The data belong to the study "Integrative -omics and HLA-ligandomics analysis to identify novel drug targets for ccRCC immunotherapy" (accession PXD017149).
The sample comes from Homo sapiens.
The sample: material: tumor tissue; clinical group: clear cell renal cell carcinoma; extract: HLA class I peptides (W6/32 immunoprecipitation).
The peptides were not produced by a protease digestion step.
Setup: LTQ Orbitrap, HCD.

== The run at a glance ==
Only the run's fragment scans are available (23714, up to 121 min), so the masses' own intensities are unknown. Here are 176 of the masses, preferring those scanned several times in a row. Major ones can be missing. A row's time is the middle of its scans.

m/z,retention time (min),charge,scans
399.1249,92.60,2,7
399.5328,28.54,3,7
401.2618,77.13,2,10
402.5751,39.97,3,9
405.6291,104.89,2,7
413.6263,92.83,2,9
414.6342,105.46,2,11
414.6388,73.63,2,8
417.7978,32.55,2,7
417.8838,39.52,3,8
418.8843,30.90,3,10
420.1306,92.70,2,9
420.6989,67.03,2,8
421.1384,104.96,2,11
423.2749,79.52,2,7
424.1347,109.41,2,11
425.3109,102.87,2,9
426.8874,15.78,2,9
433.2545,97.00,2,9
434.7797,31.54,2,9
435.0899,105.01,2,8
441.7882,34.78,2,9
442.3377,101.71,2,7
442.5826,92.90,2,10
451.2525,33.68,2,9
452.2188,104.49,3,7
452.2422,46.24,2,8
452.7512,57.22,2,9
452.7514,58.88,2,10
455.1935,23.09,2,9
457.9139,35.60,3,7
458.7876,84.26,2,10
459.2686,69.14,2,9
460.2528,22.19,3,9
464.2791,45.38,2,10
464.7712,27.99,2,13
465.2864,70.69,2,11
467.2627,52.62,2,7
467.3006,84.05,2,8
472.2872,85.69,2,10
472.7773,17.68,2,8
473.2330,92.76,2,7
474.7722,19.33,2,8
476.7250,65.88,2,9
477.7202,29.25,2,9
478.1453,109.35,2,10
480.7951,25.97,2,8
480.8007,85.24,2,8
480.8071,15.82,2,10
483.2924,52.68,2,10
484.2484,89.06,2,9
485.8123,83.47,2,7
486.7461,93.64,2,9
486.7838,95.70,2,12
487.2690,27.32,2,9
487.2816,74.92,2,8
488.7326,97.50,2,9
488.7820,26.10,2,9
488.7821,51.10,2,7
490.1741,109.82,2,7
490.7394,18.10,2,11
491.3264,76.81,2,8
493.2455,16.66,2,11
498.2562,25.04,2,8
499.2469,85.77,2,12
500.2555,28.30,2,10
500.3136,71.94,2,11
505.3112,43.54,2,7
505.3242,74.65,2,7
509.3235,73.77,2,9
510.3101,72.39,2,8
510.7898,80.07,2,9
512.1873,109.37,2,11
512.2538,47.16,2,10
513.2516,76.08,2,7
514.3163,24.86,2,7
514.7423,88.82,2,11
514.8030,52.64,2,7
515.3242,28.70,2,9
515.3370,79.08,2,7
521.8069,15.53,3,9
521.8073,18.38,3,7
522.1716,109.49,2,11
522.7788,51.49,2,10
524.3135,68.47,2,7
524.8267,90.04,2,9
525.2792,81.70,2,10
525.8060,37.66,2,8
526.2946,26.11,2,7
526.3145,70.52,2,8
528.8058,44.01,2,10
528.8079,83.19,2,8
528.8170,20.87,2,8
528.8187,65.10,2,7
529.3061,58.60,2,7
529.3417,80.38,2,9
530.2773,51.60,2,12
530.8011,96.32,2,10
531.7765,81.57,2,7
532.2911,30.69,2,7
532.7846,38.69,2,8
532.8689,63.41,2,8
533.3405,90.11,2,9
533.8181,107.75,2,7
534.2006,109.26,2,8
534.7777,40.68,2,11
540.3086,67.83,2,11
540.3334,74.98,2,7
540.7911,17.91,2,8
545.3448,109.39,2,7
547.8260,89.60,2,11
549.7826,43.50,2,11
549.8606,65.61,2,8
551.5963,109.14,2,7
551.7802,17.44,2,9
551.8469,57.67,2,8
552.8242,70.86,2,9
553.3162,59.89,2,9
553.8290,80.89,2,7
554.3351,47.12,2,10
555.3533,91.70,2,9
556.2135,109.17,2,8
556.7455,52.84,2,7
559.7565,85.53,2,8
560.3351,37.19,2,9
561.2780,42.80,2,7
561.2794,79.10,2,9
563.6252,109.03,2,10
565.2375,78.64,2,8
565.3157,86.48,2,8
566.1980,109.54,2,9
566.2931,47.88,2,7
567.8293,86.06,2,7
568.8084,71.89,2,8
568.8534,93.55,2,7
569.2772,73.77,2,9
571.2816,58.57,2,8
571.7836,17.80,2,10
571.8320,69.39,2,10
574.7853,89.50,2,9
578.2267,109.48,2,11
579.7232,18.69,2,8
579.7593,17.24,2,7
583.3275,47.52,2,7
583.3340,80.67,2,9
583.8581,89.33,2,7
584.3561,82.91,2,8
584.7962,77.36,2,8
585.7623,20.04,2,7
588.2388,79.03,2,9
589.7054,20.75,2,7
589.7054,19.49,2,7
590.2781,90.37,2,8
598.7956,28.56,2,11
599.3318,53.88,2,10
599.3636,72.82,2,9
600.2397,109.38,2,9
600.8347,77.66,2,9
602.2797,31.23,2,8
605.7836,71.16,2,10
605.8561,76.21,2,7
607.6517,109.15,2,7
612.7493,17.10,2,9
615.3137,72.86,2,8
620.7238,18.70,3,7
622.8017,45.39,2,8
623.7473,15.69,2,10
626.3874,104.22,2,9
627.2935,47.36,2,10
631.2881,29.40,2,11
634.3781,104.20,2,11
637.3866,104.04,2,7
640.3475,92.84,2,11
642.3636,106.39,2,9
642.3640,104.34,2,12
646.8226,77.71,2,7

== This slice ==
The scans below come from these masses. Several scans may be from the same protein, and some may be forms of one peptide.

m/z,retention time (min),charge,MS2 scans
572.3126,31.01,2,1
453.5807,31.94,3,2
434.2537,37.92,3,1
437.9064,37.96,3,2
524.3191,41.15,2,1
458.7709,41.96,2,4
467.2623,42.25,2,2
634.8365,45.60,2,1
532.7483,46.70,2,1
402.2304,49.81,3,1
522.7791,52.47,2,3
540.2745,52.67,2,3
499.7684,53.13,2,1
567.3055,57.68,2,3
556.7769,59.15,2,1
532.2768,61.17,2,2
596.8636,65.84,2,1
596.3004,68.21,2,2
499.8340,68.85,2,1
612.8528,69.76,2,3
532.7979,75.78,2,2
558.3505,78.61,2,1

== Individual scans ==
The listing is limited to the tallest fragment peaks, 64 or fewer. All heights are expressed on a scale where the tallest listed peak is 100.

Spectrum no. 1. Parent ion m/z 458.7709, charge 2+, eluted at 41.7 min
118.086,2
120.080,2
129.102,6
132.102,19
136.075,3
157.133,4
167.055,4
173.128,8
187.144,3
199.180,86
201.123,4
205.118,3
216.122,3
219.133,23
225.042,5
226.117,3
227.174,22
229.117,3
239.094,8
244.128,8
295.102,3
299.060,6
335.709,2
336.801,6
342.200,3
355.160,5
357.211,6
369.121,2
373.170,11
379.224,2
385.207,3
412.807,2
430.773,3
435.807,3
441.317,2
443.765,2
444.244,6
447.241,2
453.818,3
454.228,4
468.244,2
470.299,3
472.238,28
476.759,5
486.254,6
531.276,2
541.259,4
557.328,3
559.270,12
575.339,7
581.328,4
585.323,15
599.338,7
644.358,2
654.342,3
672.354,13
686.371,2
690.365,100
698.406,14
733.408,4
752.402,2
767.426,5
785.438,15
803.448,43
Top hit: IIDKEVSL (99%)
Peaks accounted for: 132.102 y1 | 199.180 a2 | 201.123 y2-18 | 219.133 y2 | 227.174 b2 | 229.117 internal ID | 244.128 internal DK | 342.200 b3 | 355.160 internal DKE-18 | 357.211 internal IDK | 373.170 internal DKE | 444.244 internal KEVS | 447.241 y4 | 470.299 b4 | 472.238 internal DKEV | 486.254 internal IDKE | 557.328 y5-18 | 575.339 y5 | 581.328 b5-18 | 599.338 b5 | 672.354 y6-18 | 690.365 y6 | 698.406 b6 | 767.426 b7-18 | 785.438 b7 | 803.448 y7

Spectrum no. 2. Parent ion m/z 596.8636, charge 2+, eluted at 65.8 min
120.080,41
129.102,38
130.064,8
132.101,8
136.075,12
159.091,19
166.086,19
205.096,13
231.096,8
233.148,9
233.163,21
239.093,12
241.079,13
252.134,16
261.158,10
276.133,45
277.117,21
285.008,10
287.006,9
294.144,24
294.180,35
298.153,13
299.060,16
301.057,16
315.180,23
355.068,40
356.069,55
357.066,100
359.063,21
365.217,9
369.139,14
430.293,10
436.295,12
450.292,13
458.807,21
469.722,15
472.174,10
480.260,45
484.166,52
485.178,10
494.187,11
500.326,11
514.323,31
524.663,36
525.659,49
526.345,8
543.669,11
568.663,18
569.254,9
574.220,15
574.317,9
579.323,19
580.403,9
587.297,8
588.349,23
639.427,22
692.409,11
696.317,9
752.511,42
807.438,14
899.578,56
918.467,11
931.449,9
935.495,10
Top hit: KRQLLLFQF (99%)
Peaks accounted for: 120.080 immonium F | 166.086 y1 | 276.133 y2-18 | 277.117 y2-17 | 294.144 y2 | 450.292 b7^2 | 514.323 b8^2 | 526.345 b4 | 588.349 p-17^2 | 639.427 b5 | 752.511 b6 | 899.578 b7

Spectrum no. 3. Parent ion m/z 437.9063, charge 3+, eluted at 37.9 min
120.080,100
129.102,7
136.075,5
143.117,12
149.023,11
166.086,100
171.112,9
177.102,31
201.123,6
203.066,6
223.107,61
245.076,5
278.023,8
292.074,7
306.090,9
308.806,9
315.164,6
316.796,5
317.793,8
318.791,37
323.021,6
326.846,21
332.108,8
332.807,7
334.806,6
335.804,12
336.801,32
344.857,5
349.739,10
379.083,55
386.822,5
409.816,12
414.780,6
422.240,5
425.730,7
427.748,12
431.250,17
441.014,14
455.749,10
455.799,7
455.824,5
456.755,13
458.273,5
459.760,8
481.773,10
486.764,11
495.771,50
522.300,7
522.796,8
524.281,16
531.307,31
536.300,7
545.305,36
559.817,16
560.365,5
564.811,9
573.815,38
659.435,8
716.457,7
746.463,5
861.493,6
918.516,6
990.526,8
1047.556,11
Top hit: KRFKVSDEVGF (99%)
Peaks accounted for: 120.080 immonium F | 166.086 y1 | 203.066 internal SD | 223.107 y2 | 245.076 internal DE | 332.108 internal SDE | 422.240 b7-18^2 | 431.250 b7^2 | 486.764 b8-18^2 | 495.771 b8^2 | 536.300 b9-18^2 | 545.305 b9^2 | 560.365 b4 | 564.811 b10-18^2 | 573.815 b10^2 | 659.435 b5 | 746.463 b6 | 861.493 b7 | 990.526 b8

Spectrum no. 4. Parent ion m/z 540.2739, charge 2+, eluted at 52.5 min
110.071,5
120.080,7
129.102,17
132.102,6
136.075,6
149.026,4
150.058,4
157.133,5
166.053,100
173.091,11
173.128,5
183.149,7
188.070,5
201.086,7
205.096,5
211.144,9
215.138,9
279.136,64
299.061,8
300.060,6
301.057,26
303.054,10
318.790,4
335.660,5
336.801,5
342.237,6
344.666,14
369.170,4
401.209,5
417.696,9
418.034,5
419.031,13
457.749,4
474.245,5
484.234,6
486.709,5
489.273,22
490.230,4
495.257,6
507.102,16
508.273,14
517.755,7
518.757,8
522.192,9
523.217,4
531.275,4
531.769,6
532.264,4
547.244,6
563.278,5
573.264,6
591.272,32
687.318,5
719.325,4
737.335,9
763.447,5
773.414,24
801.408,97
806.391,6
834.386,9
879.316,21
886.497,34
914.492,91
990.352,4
Top hit: MRMATPLLM[+15.9949] (99%)
Peaks accounted for: 166.053 y1 | 173.091 internal AT | 183.149 internal PL-28 | 211.144 internal PL | 215.138 y2-64 | 279.136 y2 | 335.660 b6-18^2 | 344.666 b6^2 | 401.209 b7^2 | 457.749 b8^2 | 489.273 y4 | 490.230 b4 | 508.273 p-64^2 | 563.278 a5 | 573.264 b5-18 | 591.272 b5 | 773.414 a7 | 801.408 b7 | 886.497 a8 | 914.492 b8

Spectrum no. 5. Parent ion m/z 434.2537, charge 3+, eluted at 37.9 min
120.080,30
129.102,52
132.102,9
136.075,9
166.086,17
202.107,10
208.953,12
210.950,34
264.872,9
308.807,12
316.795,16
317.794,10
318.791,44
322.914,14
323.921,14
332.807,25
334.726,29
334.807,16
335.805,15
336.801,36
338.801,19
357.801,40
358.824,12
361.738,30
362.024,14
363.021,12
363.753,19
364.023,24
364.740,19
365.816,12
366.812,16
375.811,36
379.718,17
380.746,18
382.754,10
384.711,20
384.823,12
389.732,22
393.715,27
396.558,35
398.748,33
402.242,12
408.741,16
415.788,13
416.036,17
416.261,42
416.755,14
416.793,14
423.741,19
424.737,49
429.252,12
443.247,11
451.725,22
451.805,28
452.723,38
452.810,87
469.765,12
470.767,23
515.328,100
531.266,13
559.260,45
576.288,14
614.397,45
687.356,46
Top hit: SRWEKVVQRL (99%)
Peaks accounted for: 132.102 y1 | 384.711 b6-18^2 | 393.715 b6^2 | 416.261 y3 | 443.247 b7^2 | 515.328 y4 | 531.266 a4 | 559.260 b4 | 614.397 y5 | 687.356 b5

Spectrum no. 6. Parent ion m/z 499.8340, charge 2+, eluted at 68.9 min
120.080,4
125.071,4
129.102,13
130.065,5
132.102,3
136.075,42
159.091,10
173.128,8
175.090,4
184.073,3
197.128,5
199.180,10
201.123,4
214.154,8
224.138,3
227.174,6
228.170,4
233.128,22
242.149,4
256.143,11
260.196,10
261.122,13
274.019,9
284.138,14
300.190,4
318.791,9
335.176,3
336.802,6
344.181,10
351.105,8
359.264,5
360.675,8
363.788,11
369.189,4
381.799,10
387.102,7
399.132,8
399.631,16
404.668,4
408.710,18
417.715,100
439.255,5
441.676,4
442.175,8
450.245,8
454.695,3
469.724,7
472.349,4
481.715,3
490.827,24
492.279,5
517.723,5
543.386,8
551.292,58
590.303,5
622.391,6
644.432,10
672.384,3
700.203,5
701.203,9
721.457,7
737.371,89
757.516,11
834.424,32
Top hit: QLLTAIVKL (90%)
Peaks accounted for: 132.102 y1 | 214.154 a2 | 224.138 b2-18 | 242.149 b2 | 260.196 y2 | 359.264 y3 | 439.255 b4-17 | 472.349 y4 | 490.827 p-18^2 | 543.386 y5 | 622.391 b6-18 | 644.432 y6 | 721.457 b7-18 | 757.516 y7

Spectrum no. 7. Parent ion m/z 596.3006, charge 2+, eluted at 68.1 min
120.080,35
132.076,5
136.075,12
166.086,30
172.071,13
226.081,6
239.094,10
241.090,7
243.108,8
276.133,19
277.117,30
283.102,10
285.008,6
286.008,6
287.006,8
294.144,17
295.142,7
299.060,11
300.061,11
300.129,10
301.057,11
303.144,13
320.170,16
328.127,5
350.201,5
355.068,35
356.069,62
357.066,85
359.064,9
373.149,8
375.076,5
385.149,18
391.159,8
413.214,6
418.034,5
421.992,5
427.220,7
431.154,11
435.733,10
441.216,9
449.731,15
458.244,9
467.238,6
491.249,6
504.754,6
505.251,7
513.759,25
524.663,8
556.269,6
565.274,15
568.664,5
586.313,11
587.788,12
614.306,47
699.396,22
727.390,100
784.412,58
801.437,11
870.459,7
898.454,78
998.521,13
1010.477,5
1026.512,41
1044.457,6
Top hit: YRFFLGNQF (99%)
Peaks accounted for: 120.080 immonium F | 136.075 immonium Y | 166.086 y1 | 172.071 internal GN | 243.108 internal NQ | 276.133 y2-18 | 277.117 y2-17 | 294.144 y2 | 295.142 internal FF | 300.129 internal GNQ | 303.144 b2-17 | 320.170 b2 | 391.159 y3-17 | 413.214 internal LGNQ | 441.216 b7-17^2 | 449.731 b7^2 | 467.238 b3 | 504.754 b8-18^2 | 505.251 b8-17^2 | 513.759 b8^2 | 586.313 a4 | 587.788 p-17^2 | 614.306 b4 | 699.396 a5 | 727.390 b5 | 784.412 b6 | 870.459 a7 | 898.454 b7 | 998.521 a8 | 1026.512 b8

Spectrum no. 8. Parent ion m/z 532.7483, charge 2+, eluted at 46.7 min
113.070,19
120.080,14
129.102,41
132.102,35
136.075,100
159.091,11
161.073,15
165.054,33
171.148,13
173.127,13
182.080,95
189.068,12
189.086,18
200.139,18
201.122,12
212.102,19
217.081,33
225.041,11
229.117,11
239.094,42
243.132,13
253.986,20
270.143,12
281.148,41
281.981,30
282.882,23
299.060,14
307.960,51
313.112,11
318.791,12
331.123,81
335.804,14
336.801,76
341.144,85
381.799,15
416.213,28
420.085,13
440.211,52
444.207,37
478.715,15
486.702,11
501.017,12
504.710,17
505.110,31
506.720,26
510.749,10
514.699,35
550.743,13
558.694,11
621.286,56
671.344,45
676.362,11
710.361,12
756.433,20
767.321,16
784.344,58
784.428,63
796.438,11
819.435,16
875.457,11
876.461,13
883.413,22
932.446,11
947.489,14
Top hit: SENIPNEVY (99%)
Peaks accounted for: 136.075 immonium Y | 182.080 y1 | 189.086 a2 | 217.081 b2 | 281.148 y2 | 313.112 b3-18 | 331.123 b3 | 341.144 internal PNE | 416.213 a4 | 440.211 internal PNEV | 444.207 b4 | 621.286 y5 | 767.321 b7-17 | 784.344 b7 | 883.413 b8

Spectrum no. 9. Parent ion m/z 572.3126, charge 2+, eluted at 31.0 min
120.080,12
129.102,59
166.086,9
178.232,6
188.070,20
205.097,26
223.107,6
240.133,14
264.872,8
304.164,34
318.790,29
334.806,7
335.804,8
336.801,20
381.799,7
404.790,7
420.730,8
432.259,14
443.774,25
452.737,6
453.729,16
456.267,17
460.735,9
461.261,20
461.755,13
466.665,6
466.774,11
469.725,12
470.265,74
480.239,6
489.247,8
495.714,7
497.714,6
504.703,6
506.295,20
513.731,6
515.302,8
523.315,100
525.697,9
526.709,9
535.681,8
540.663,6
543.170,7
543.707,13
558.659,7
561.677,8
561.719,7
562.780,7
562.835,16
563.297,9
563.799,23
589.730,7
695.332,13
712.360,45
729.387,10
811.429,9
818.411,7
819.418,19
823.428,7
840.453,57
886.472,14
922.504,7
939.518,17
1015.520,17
Top hit: KESNGPVKVW (99%)
Peaks accounted for: 205.097 y1 | 240.133 b2-18 | 304.164 y2 | 420.730 b8^2 | 432.259 y3 | 461.261 b9-18^2 | 461.755 b9-17^2 | 470.265 b9^2 | 563.799 p-17^2 | 695.332 b7-17 | 712.360 b7 | 823.428 b8-17 | 840.453 b8 | 886.472 y8 | 939.518 b9 | 1015.520 y9

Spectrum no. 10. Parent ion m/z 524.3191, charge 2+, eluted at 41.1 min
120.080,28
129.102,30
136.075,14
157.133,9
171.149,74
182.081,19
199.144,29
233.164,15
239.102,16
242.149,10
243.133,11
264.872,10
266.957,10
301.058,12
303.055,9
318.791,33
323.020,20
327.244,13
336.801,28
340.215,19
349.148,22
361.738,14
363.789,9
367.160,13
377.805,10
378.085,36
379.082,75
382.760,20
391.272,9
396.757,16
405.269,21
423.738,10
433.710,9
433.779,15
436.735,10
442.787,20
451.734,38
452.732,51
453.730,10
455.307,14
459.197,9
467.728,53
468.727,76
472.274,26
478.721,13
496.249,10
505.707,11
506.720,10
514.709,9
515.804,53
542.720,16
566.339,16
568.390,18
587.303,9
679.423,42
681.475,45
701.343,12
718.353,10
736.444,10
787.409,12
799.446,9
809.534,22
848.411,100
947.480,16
Top hit: GRIKLLQGY (99%)
Peaks accounted for: 136.075 immonium Y | 182.081 y1 | 239.102 y2 | 349.148 y3-18 | 367.160 y3 | 396.757 b7-17^2 | 405.269 b7^2 | 433.779 b8^2 | 455.307 b4 | 515.804 p-17^2 | 568.390 b5 | 681.475 b6 | 809.534 b7

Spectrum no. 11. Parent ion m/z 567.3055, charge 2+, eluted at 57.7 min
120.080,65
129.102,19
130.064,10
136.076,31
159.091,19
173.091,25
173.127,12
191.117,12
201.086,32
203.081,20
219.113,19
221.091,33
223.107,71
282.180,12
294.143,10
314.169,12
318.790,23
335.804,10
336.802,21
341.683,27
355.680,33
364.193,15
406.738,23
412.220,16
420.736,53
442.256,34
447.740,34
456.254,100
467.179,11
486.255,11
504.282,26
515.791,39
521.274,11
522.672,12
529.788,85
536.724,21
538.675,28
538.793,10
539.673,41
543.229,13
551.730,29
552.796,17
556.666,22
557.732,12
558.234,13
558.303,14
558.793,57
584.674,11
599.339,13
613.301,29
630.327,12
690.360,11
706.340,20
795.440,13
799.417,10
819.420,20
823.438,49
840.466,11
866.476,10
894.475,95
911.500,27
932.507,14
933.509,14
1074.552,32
Top hit: RRMWPLAFG (99%)
Peaks accounted for: 120.080 immonium F | 159.091 immonium W | 191.117 internal AF-28 | 219.113 internal AF | 223.107 y2 | 282.180 internal PLA | 294.143 y3 | 355.680 b5-17^2 | 364.193 b5^2 | 412.220 b6-17^2 | 420.736 b6^2 | 447.740 b7-17^2 | 456.254 b7^2 | 504.282 y5 | 521.274 b8-17^2 | 529.788 b8^2 | 558.303 p-18^2 | 558.793 p-17^2 | 613.301 b4-17 | 630.327 b4 | 690.360 y6 | 823.438 b6-17 | 840.466 b6 | 894.475 b7-17 | 911.500 b7

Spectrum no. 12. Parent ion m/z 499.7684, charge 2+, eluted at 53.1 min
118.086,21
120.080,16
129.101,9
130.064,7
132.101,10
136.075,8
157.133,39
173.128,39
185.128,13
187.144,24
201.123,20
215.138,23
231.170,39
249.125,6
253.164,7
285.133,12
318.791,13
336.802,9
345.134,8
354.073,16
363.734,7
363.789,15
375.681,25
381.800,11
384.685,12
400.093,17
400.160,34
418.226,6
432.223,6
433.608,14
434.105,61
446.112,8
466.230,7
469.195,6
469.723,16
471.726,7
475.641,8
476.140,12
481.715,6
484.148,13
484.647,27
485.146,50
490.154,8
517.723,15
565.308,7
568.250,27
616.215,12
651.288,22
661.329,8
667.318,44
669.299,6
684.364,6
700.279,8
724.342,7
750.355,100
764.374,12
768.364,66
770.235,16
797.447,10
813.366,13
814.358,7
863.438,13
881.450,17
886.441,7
Top hit: FHDPAVTLV (99%)
Peaks accounted for: 118.086 y1 | 120.080 immonium F | 231.170 y2 | 285.133 b2 | 375.681 b7-18^2 | 384.685 b7^2 | 400.160 b3 | 432.223 b8-18^2 | 568.250 b5 | 667.318 b6 | 750.355 b7-18 | 768.364 b7 | 863.438 b8-18 | 881.450 b8

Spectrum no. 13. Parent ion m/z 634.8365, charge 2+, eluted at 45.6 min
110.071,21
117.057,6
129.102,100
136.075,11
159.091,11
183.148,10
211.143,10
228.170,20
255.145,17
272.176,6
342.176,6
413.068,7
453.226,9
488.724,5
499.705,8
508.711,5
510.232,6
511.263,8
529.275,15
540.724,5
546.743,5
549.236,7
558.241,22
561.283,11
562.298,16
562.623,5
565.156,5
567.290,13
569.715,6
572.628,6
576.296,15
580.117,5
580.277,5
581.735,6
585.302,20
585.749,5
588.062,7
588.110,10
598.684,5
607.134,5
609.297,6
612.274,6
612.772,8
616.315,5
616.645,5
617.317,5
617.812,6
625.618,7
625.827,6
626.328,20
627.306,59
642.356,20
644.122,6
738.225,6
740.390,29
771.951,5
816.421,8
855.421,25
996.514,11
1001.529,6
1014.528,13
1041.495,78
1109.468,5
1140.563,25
Top hit: KVWDLPSTSHV (99%)
Peaks accounted for: 110.071 immonium H | 159.091 immonium W | 211.143 b2-17 | 228.170 b2 | 255.145 y2 | 342.176 y3 | 510.232 internal PSTSH | 511.263 b4-18 | 529.275 b4 | 567.290 b10-18^2 | 576.296 b10^2 | 609.297 y6-18 | 625.827 p-18^2 | 627.306 y6 | 642.356 b5 | 740.390 y7 | 855.421 y8 | 996.514 b9-18 | 1014.528 b9 | 1041.495 y9 | 1140.563 y10

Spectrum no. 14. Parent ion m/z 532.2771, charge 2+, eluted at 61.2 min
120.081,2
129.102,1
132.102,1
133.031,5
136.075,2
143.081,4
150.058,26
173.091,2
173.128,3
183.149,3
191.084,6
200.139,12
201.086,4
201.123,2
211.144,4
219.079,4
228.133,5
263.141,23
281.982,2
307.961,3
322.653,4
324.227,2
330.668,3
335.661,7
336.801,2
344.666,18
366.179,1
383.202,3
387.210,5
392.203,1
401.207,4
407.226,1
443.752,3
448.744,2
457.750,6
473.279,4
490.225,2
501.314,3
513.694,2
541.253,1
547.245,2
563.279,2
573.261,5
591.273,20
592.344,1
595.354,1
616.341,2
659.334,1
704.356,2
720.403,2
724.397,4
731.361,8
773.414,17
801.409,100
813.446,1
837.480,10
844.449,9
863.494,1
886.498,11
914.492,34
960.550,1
Compared with scan 4, the neutral mass is about 15.99 Da lighter. The peaks in common include that scan's b4, b5, b6^2, b7, b7^2, b8 and b8^2. Shifted by that mass: scan 4's y1 to 150.058, y2 to 263.141, y4 to 473.279.
Top hit: MRMATPLLM (99%)
Peaks accounted for: 150.058 y1 | 173.091 internal AT | 183.149 internal PL-28 | 211.144 internal PL | 263.141 y2 | 324.227 internal PLL | 335.661 b6-18^2 | 344.666 b6^2 | 392.203 b7-18^2 | 401.207 b7^2 | 448.744 b8-18^2 | 457.750 b8^2 | 473.279 y4 | 490.225 b4 | 563.279 a5 | 573.261 b5-18 | 591.273 b5 | 773.414 a7 | 801.409 b7 | 886.498 a8 | 914.492 b8
Probably mixed in: SMLDDLRNV [z=2] - 219.079 b2 | 501.314 y4 | 616.341 y5 | 731.361 y6 | 844.449 y7

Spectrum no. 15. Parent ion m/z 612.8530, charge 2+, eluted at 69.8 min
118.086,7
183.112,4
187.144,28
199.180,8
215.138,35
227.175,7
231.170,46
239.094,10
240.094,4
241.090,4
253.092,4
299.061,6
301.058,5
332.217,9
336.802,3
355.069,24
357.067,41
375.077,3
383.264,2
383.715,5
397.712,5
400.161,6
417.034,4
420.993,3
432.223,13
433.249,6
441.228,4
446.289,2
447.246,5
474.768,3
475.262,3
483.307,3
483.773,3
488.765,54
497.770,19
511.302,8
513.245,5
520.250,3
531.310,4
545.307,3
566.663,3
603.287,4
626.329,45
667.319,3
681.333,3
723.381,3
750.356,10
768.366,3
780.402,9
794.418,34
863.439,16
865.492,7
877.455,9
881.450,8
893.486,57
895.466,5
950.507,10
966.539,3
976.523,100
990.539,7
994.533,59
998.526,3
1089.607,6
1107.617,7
Against scan 12, this peptide measures about 226.17 Da heavier. The peaks in common include scan 12's y1 and y2. Moved by the same mass: that scan's b2 to 511.302 (b4 here), b3 to 626.329 (b5 here), b5 to 794.418 (b7 here), b6 to 893.486 (b8 here), b7 to 994.533 (b9 here).
Top hit: ILFHDPAVTLV (99%)
Peaks accounted for: 118.086 y1 | 187.144 internal TL-28 | 199.180 a2 | 215.138 internal TL | 227.175 b2 | 231.170 y2 | 253.092 internal HD | 332.217 y3 | 397.712 b7^2 | 400.161 internal FHD | 447.246 b8^2 | 483.307 a4 | 488.765 b9-18^2 | 497.770 b9^2 | 511.302 b4 | 513.245 internal LFHD | 545.307 b10-18^2 | 626.329 b5 | 723.381 b6 | 794.418 b7 | 865.492 a8 | 893.486 b8 | 966.539 a9 | 976.523 b9-18 | 994.533 b9 | 998.526 y9 | 1089.607 b10-18 | 1107.617 b10

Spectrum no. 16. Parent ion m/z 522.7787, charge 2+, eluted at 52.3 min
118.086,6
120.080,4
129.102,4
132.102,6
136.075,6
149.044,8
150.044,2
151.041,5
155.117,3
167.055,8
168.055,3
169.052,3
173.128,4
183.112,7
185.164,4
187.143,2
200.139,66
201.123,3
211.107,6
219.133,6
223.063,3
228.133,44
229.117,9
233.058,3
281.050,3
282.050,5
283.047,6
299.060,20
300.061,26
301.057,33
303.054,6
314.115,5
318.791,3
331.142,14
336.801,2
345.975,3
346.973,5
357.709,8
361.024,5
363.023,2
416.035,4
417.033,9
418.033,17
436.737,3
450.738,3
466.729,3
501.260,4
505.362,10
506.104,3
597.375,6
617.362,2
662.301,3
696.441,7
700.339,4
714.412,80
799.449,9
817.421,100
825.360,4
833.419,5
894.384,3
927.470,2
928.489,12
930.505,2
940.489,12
Top hit: NLCPTRIEV (99%)
Peaks accounted for: 118.086 y1 | 200.139 a2 | 211.107 b2-17 | 228.133 b2 | 229.117 y2-18 | 314.115 b3-17 | 331.142 b3 | 357.709 y6^2 | 617.362 y5 | 714.412 y6 | 817.421 y7 | 927.470 b8 | 930.505 y8

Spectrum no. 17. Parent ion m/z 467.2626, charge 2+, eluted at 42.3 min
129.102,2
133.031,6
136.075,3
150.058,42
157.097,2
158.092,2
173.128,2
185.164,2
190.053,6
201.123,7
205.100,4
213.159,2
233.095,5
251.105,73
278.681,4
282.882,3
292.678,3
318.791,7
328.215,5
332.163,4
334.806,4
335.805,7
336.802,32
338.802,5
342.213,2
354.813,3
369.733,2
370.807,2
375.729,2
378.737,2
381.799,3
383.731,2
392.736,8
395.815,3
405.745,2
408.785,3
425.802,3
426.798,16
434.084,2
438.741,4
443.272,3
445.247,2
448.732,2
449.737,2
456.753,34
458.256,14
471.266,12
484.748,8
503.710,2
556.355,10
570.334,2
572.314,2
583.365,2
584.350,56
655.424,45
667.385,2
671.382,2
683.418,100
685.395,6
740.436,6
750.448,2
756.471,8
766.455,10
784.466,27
Top hit: GRTGVLVTM (98%)
Peaks accounted for: 129.102 internal GV-28 | 150.058 y1 | 157.097 internal GV | 173.128 internal VT-28 | 185.164 internal VL-28 | 201.123 internal VT | 213.159 internal VL | 233.095 y2-18 | 251.105 y2 | 292.678 b6^2 | 332.163 y3-18 | 342.213 b7^2 | 383.731 b8-18^2 | 392.736 b8^2 | 443.272 a5 | 445.247 y4-18 | 458.256 p-18^2 | 471.266 b5 | 556.355 a6 | 584.350 b6 | 655.424 a7 | 683.418 b7 | 756.471 a8 | 766.455 b8-18 | 784.466 b8

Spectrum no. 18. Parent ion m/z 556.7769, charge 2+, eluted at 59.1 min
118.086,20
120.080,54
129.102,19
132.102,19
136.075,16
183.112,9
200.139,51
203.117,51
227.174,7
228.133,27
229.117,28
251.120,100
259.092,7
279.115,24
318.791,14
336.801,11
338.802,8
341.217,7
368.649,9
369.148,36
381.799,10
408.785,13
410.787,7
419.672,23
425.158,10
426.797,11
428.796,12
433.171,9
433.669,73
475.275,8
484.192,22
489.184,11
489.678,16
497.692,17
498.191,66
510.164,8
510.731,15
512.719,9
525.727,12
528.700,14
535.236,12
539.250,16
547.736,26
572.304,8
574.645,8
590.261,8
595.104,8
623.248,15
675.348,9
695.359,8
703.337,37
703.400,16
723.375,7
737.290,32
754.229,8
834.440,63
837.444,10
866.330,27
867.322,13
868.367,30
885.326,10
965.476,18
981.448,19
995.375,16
Top hit: FMMDKTNIL (99%)
Peaks accounted for: 120.080 immonium F | 132.102 y1 | 227.174 y2-18 | 251.120 a2 | 279.115 b2 | 341.217 y3-18 | 703.400 y6 | 834.440 y7 | 868.367 b7 | 965.476 y8 | 981.448 b8

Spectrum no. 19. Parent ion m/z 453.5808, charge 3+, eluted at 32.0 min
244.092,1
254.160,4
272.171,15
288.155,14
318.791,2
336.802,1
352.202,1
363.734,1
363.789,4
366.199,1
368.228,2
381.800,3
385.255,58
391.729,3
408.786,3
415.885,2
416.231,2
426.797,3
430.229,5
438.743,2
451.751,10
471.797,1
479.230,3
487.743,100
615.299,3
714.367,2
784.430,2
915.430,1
Top hit: RRFDGVQDPRI (90%)
Peaks accounted for: 244.092 internal QD | 254.160 internal PR | 288.155 b4^2 | 366.199 b6^2 | 368.228 y3-17 | 385.255 y3 | 430.229 b7^2 | 479.230 b8-17^2 | 487.743 b8^2 | 615.299 b5-17 | 714.367 b6-17 | 784.430 y7

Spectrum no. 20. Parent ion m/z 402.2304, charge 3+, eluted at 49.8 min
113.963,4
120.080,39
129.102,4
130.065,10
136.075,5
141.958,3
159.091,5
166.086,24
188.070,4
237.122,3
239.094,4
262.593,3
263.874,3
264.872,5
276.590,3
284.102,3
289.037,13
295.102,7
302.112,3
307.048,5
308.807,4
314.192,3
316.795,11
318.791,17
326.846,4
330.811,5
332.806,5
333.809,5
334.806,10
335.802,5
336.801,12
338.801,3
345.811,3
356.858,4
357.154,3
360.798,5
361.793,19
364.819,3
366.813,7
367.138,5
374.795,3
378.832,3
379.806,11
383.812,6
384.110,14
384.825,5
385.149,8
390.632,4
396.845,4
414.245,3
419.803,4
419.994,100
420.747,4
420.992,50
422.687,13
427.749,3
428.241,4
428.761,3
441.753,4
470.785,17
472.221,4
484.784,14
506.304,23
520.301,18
Top hit: KRRMWPLAF (90%)
Peaks accounted for: 120.080 immonium F | 159.091 immonium W | 166.086 y1 | 237.122 y2 | 428.241 b6^2 | 484.784 b7^2 | 520.301 b8^2

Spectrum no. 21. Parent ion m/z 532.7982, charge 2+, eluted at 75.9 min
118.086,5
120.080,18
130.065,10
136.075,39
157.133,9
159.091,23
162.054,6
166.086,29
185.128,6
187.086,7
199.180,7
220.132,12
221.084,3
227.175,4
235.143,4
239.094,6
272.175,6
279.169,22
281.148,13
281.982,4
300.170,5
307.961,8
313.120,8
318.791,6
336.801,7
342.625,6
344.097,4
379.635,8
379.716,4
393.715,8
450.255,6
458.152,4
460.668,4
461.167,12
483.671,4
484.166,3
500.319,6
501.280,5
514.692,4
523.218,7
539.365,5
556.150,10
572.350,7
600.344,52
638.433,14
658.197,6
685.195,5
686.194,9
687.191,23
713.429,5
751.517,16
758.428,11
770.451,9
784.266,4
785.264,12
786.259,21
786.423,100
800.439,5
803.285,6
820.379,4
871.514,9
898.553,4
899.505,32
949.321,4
Top hit: GRSSLVWLF (95%)
Peaks accounted for: 120.080 immonium F | 159.091 immonium W | 166.086 y1 | 272.175 internal WL-28 | 279.169 y2 | 300.170 internal WL | 393.715 b7^2 | 450.255 b8^2 | 501.280 b5 | 572.350 a6 | 600.344 b6 | 758.428 a7 | 786.423 b7 | 871.514 a8 | 899.505 b8

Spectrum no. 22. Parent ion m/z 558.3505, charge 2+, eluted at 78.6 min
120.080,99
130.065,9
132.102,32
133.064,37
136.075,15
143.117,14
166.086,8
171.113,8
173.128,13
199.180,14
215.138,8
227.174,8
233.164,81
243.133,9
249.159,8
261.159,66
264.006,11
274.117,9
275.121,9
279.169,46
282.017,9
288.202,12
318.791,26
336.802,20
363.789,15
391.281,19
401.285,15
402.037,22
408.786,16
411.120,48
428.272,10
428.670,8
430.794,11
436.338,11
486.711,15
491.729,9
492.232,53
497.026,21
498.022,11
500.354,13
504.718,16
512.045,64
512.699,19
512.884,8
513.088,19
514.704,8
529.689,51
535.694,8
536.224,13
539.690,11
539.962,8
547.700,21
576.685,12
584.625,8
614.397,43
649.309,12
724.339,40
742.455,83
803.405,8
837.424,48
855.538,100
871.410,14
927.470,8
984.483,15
Top hit: FLIQNVLRL (99%)
Peaks accounted for: 120.080 immonium F | 132.102 y1 | 233.164 a2 | 261.159 b2 | 288.202 y2 | 401.285 y3 | 428.272 y7^2 | 500.354 y4 | 614.397 y5 | 742.455 y6 | 855.538 y7

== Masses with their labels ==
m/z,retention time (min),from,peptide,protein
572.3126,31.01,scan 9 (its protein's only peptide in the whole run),KESNGPVKVW,SOD1 (rests on one peptide)
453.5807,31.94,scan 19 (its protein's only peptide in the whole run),RRFDGVQDPRI,PGRMC1 (rests on one peptide)
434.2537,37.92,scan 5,SRWEKVVQRL,DST
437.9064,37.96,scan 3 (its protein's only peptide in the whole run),KRFKVSDEVGF,PACS1 (rests on one peptide)
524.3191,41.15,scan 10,GRIKLLQGY,DST
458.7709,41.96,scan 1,IIDKEVSL,SPATS2L
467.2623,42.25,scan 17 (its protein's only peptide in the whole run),GRTGVLVTM,PTPN3 (rests on one peptide)
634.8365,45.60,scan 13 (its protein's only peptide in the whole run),KVWDLPSTSHV,TIMD4 (rests on one peptide)
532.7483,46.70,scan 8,SENIPNEVY,VNN1
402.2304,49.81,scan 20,KRRMWPLAF,MICOS10
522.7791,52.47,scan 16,NLCPTRIEV,SPATS2L
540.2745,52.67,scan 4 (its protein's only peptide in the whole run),MRMATPLLM[+15.9949],CD74 (rests on one peptide)
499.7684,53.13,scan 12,FHDPAVTLV,VNN1
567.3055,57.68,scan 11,RRMWPLAFG,MICOS10
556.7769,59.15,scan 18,FMMDKTNIL,SMCHD1
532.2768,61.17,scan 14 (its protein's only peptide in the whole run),MRMATPLLM,CD74 (rests on one peptide)
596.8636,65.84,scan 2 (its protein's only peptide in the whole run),KRQLLLFQF,UTP4 (rests on one peptide)
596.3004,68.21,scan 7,YRFFLGNQF,DST
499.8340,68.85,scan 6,QLLTAIVKL,AP1B1
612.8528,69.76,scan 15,ILFHDPAVTLV,VNN1
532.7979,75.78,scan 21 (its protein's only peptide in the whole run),GRSSLVWLF,MCOLN1 (rests on one peptide)
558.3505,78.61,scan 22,FLIQNVLRL,IARS1

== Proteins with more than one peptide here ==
- Scans 1 and 16: 2 peptides of SPATS2-like protein (SPATS2L, Q9NUQ6). These scans cover residues 264-271 and 534-542 of its 558 residues.
- Scans 5, 7 and 10: 3 peptides of Dystonin (DST, Q03001). These scans cover residues 345-353, 6683-6692 and 7305-7313 of its 7570 residues.
- Scans 8, 12 and 15: 3 peptides of Pantetheinase (VNN1, O95497). These scans cover residues 214-224 and 370-378 of its 513 residues.
- Scans 11 and 20: 2 peptides of MICOS complex subunit MIC10 (MICOS10, Q5TGZ0). These scans cover residues 37-46 of its 78 residues.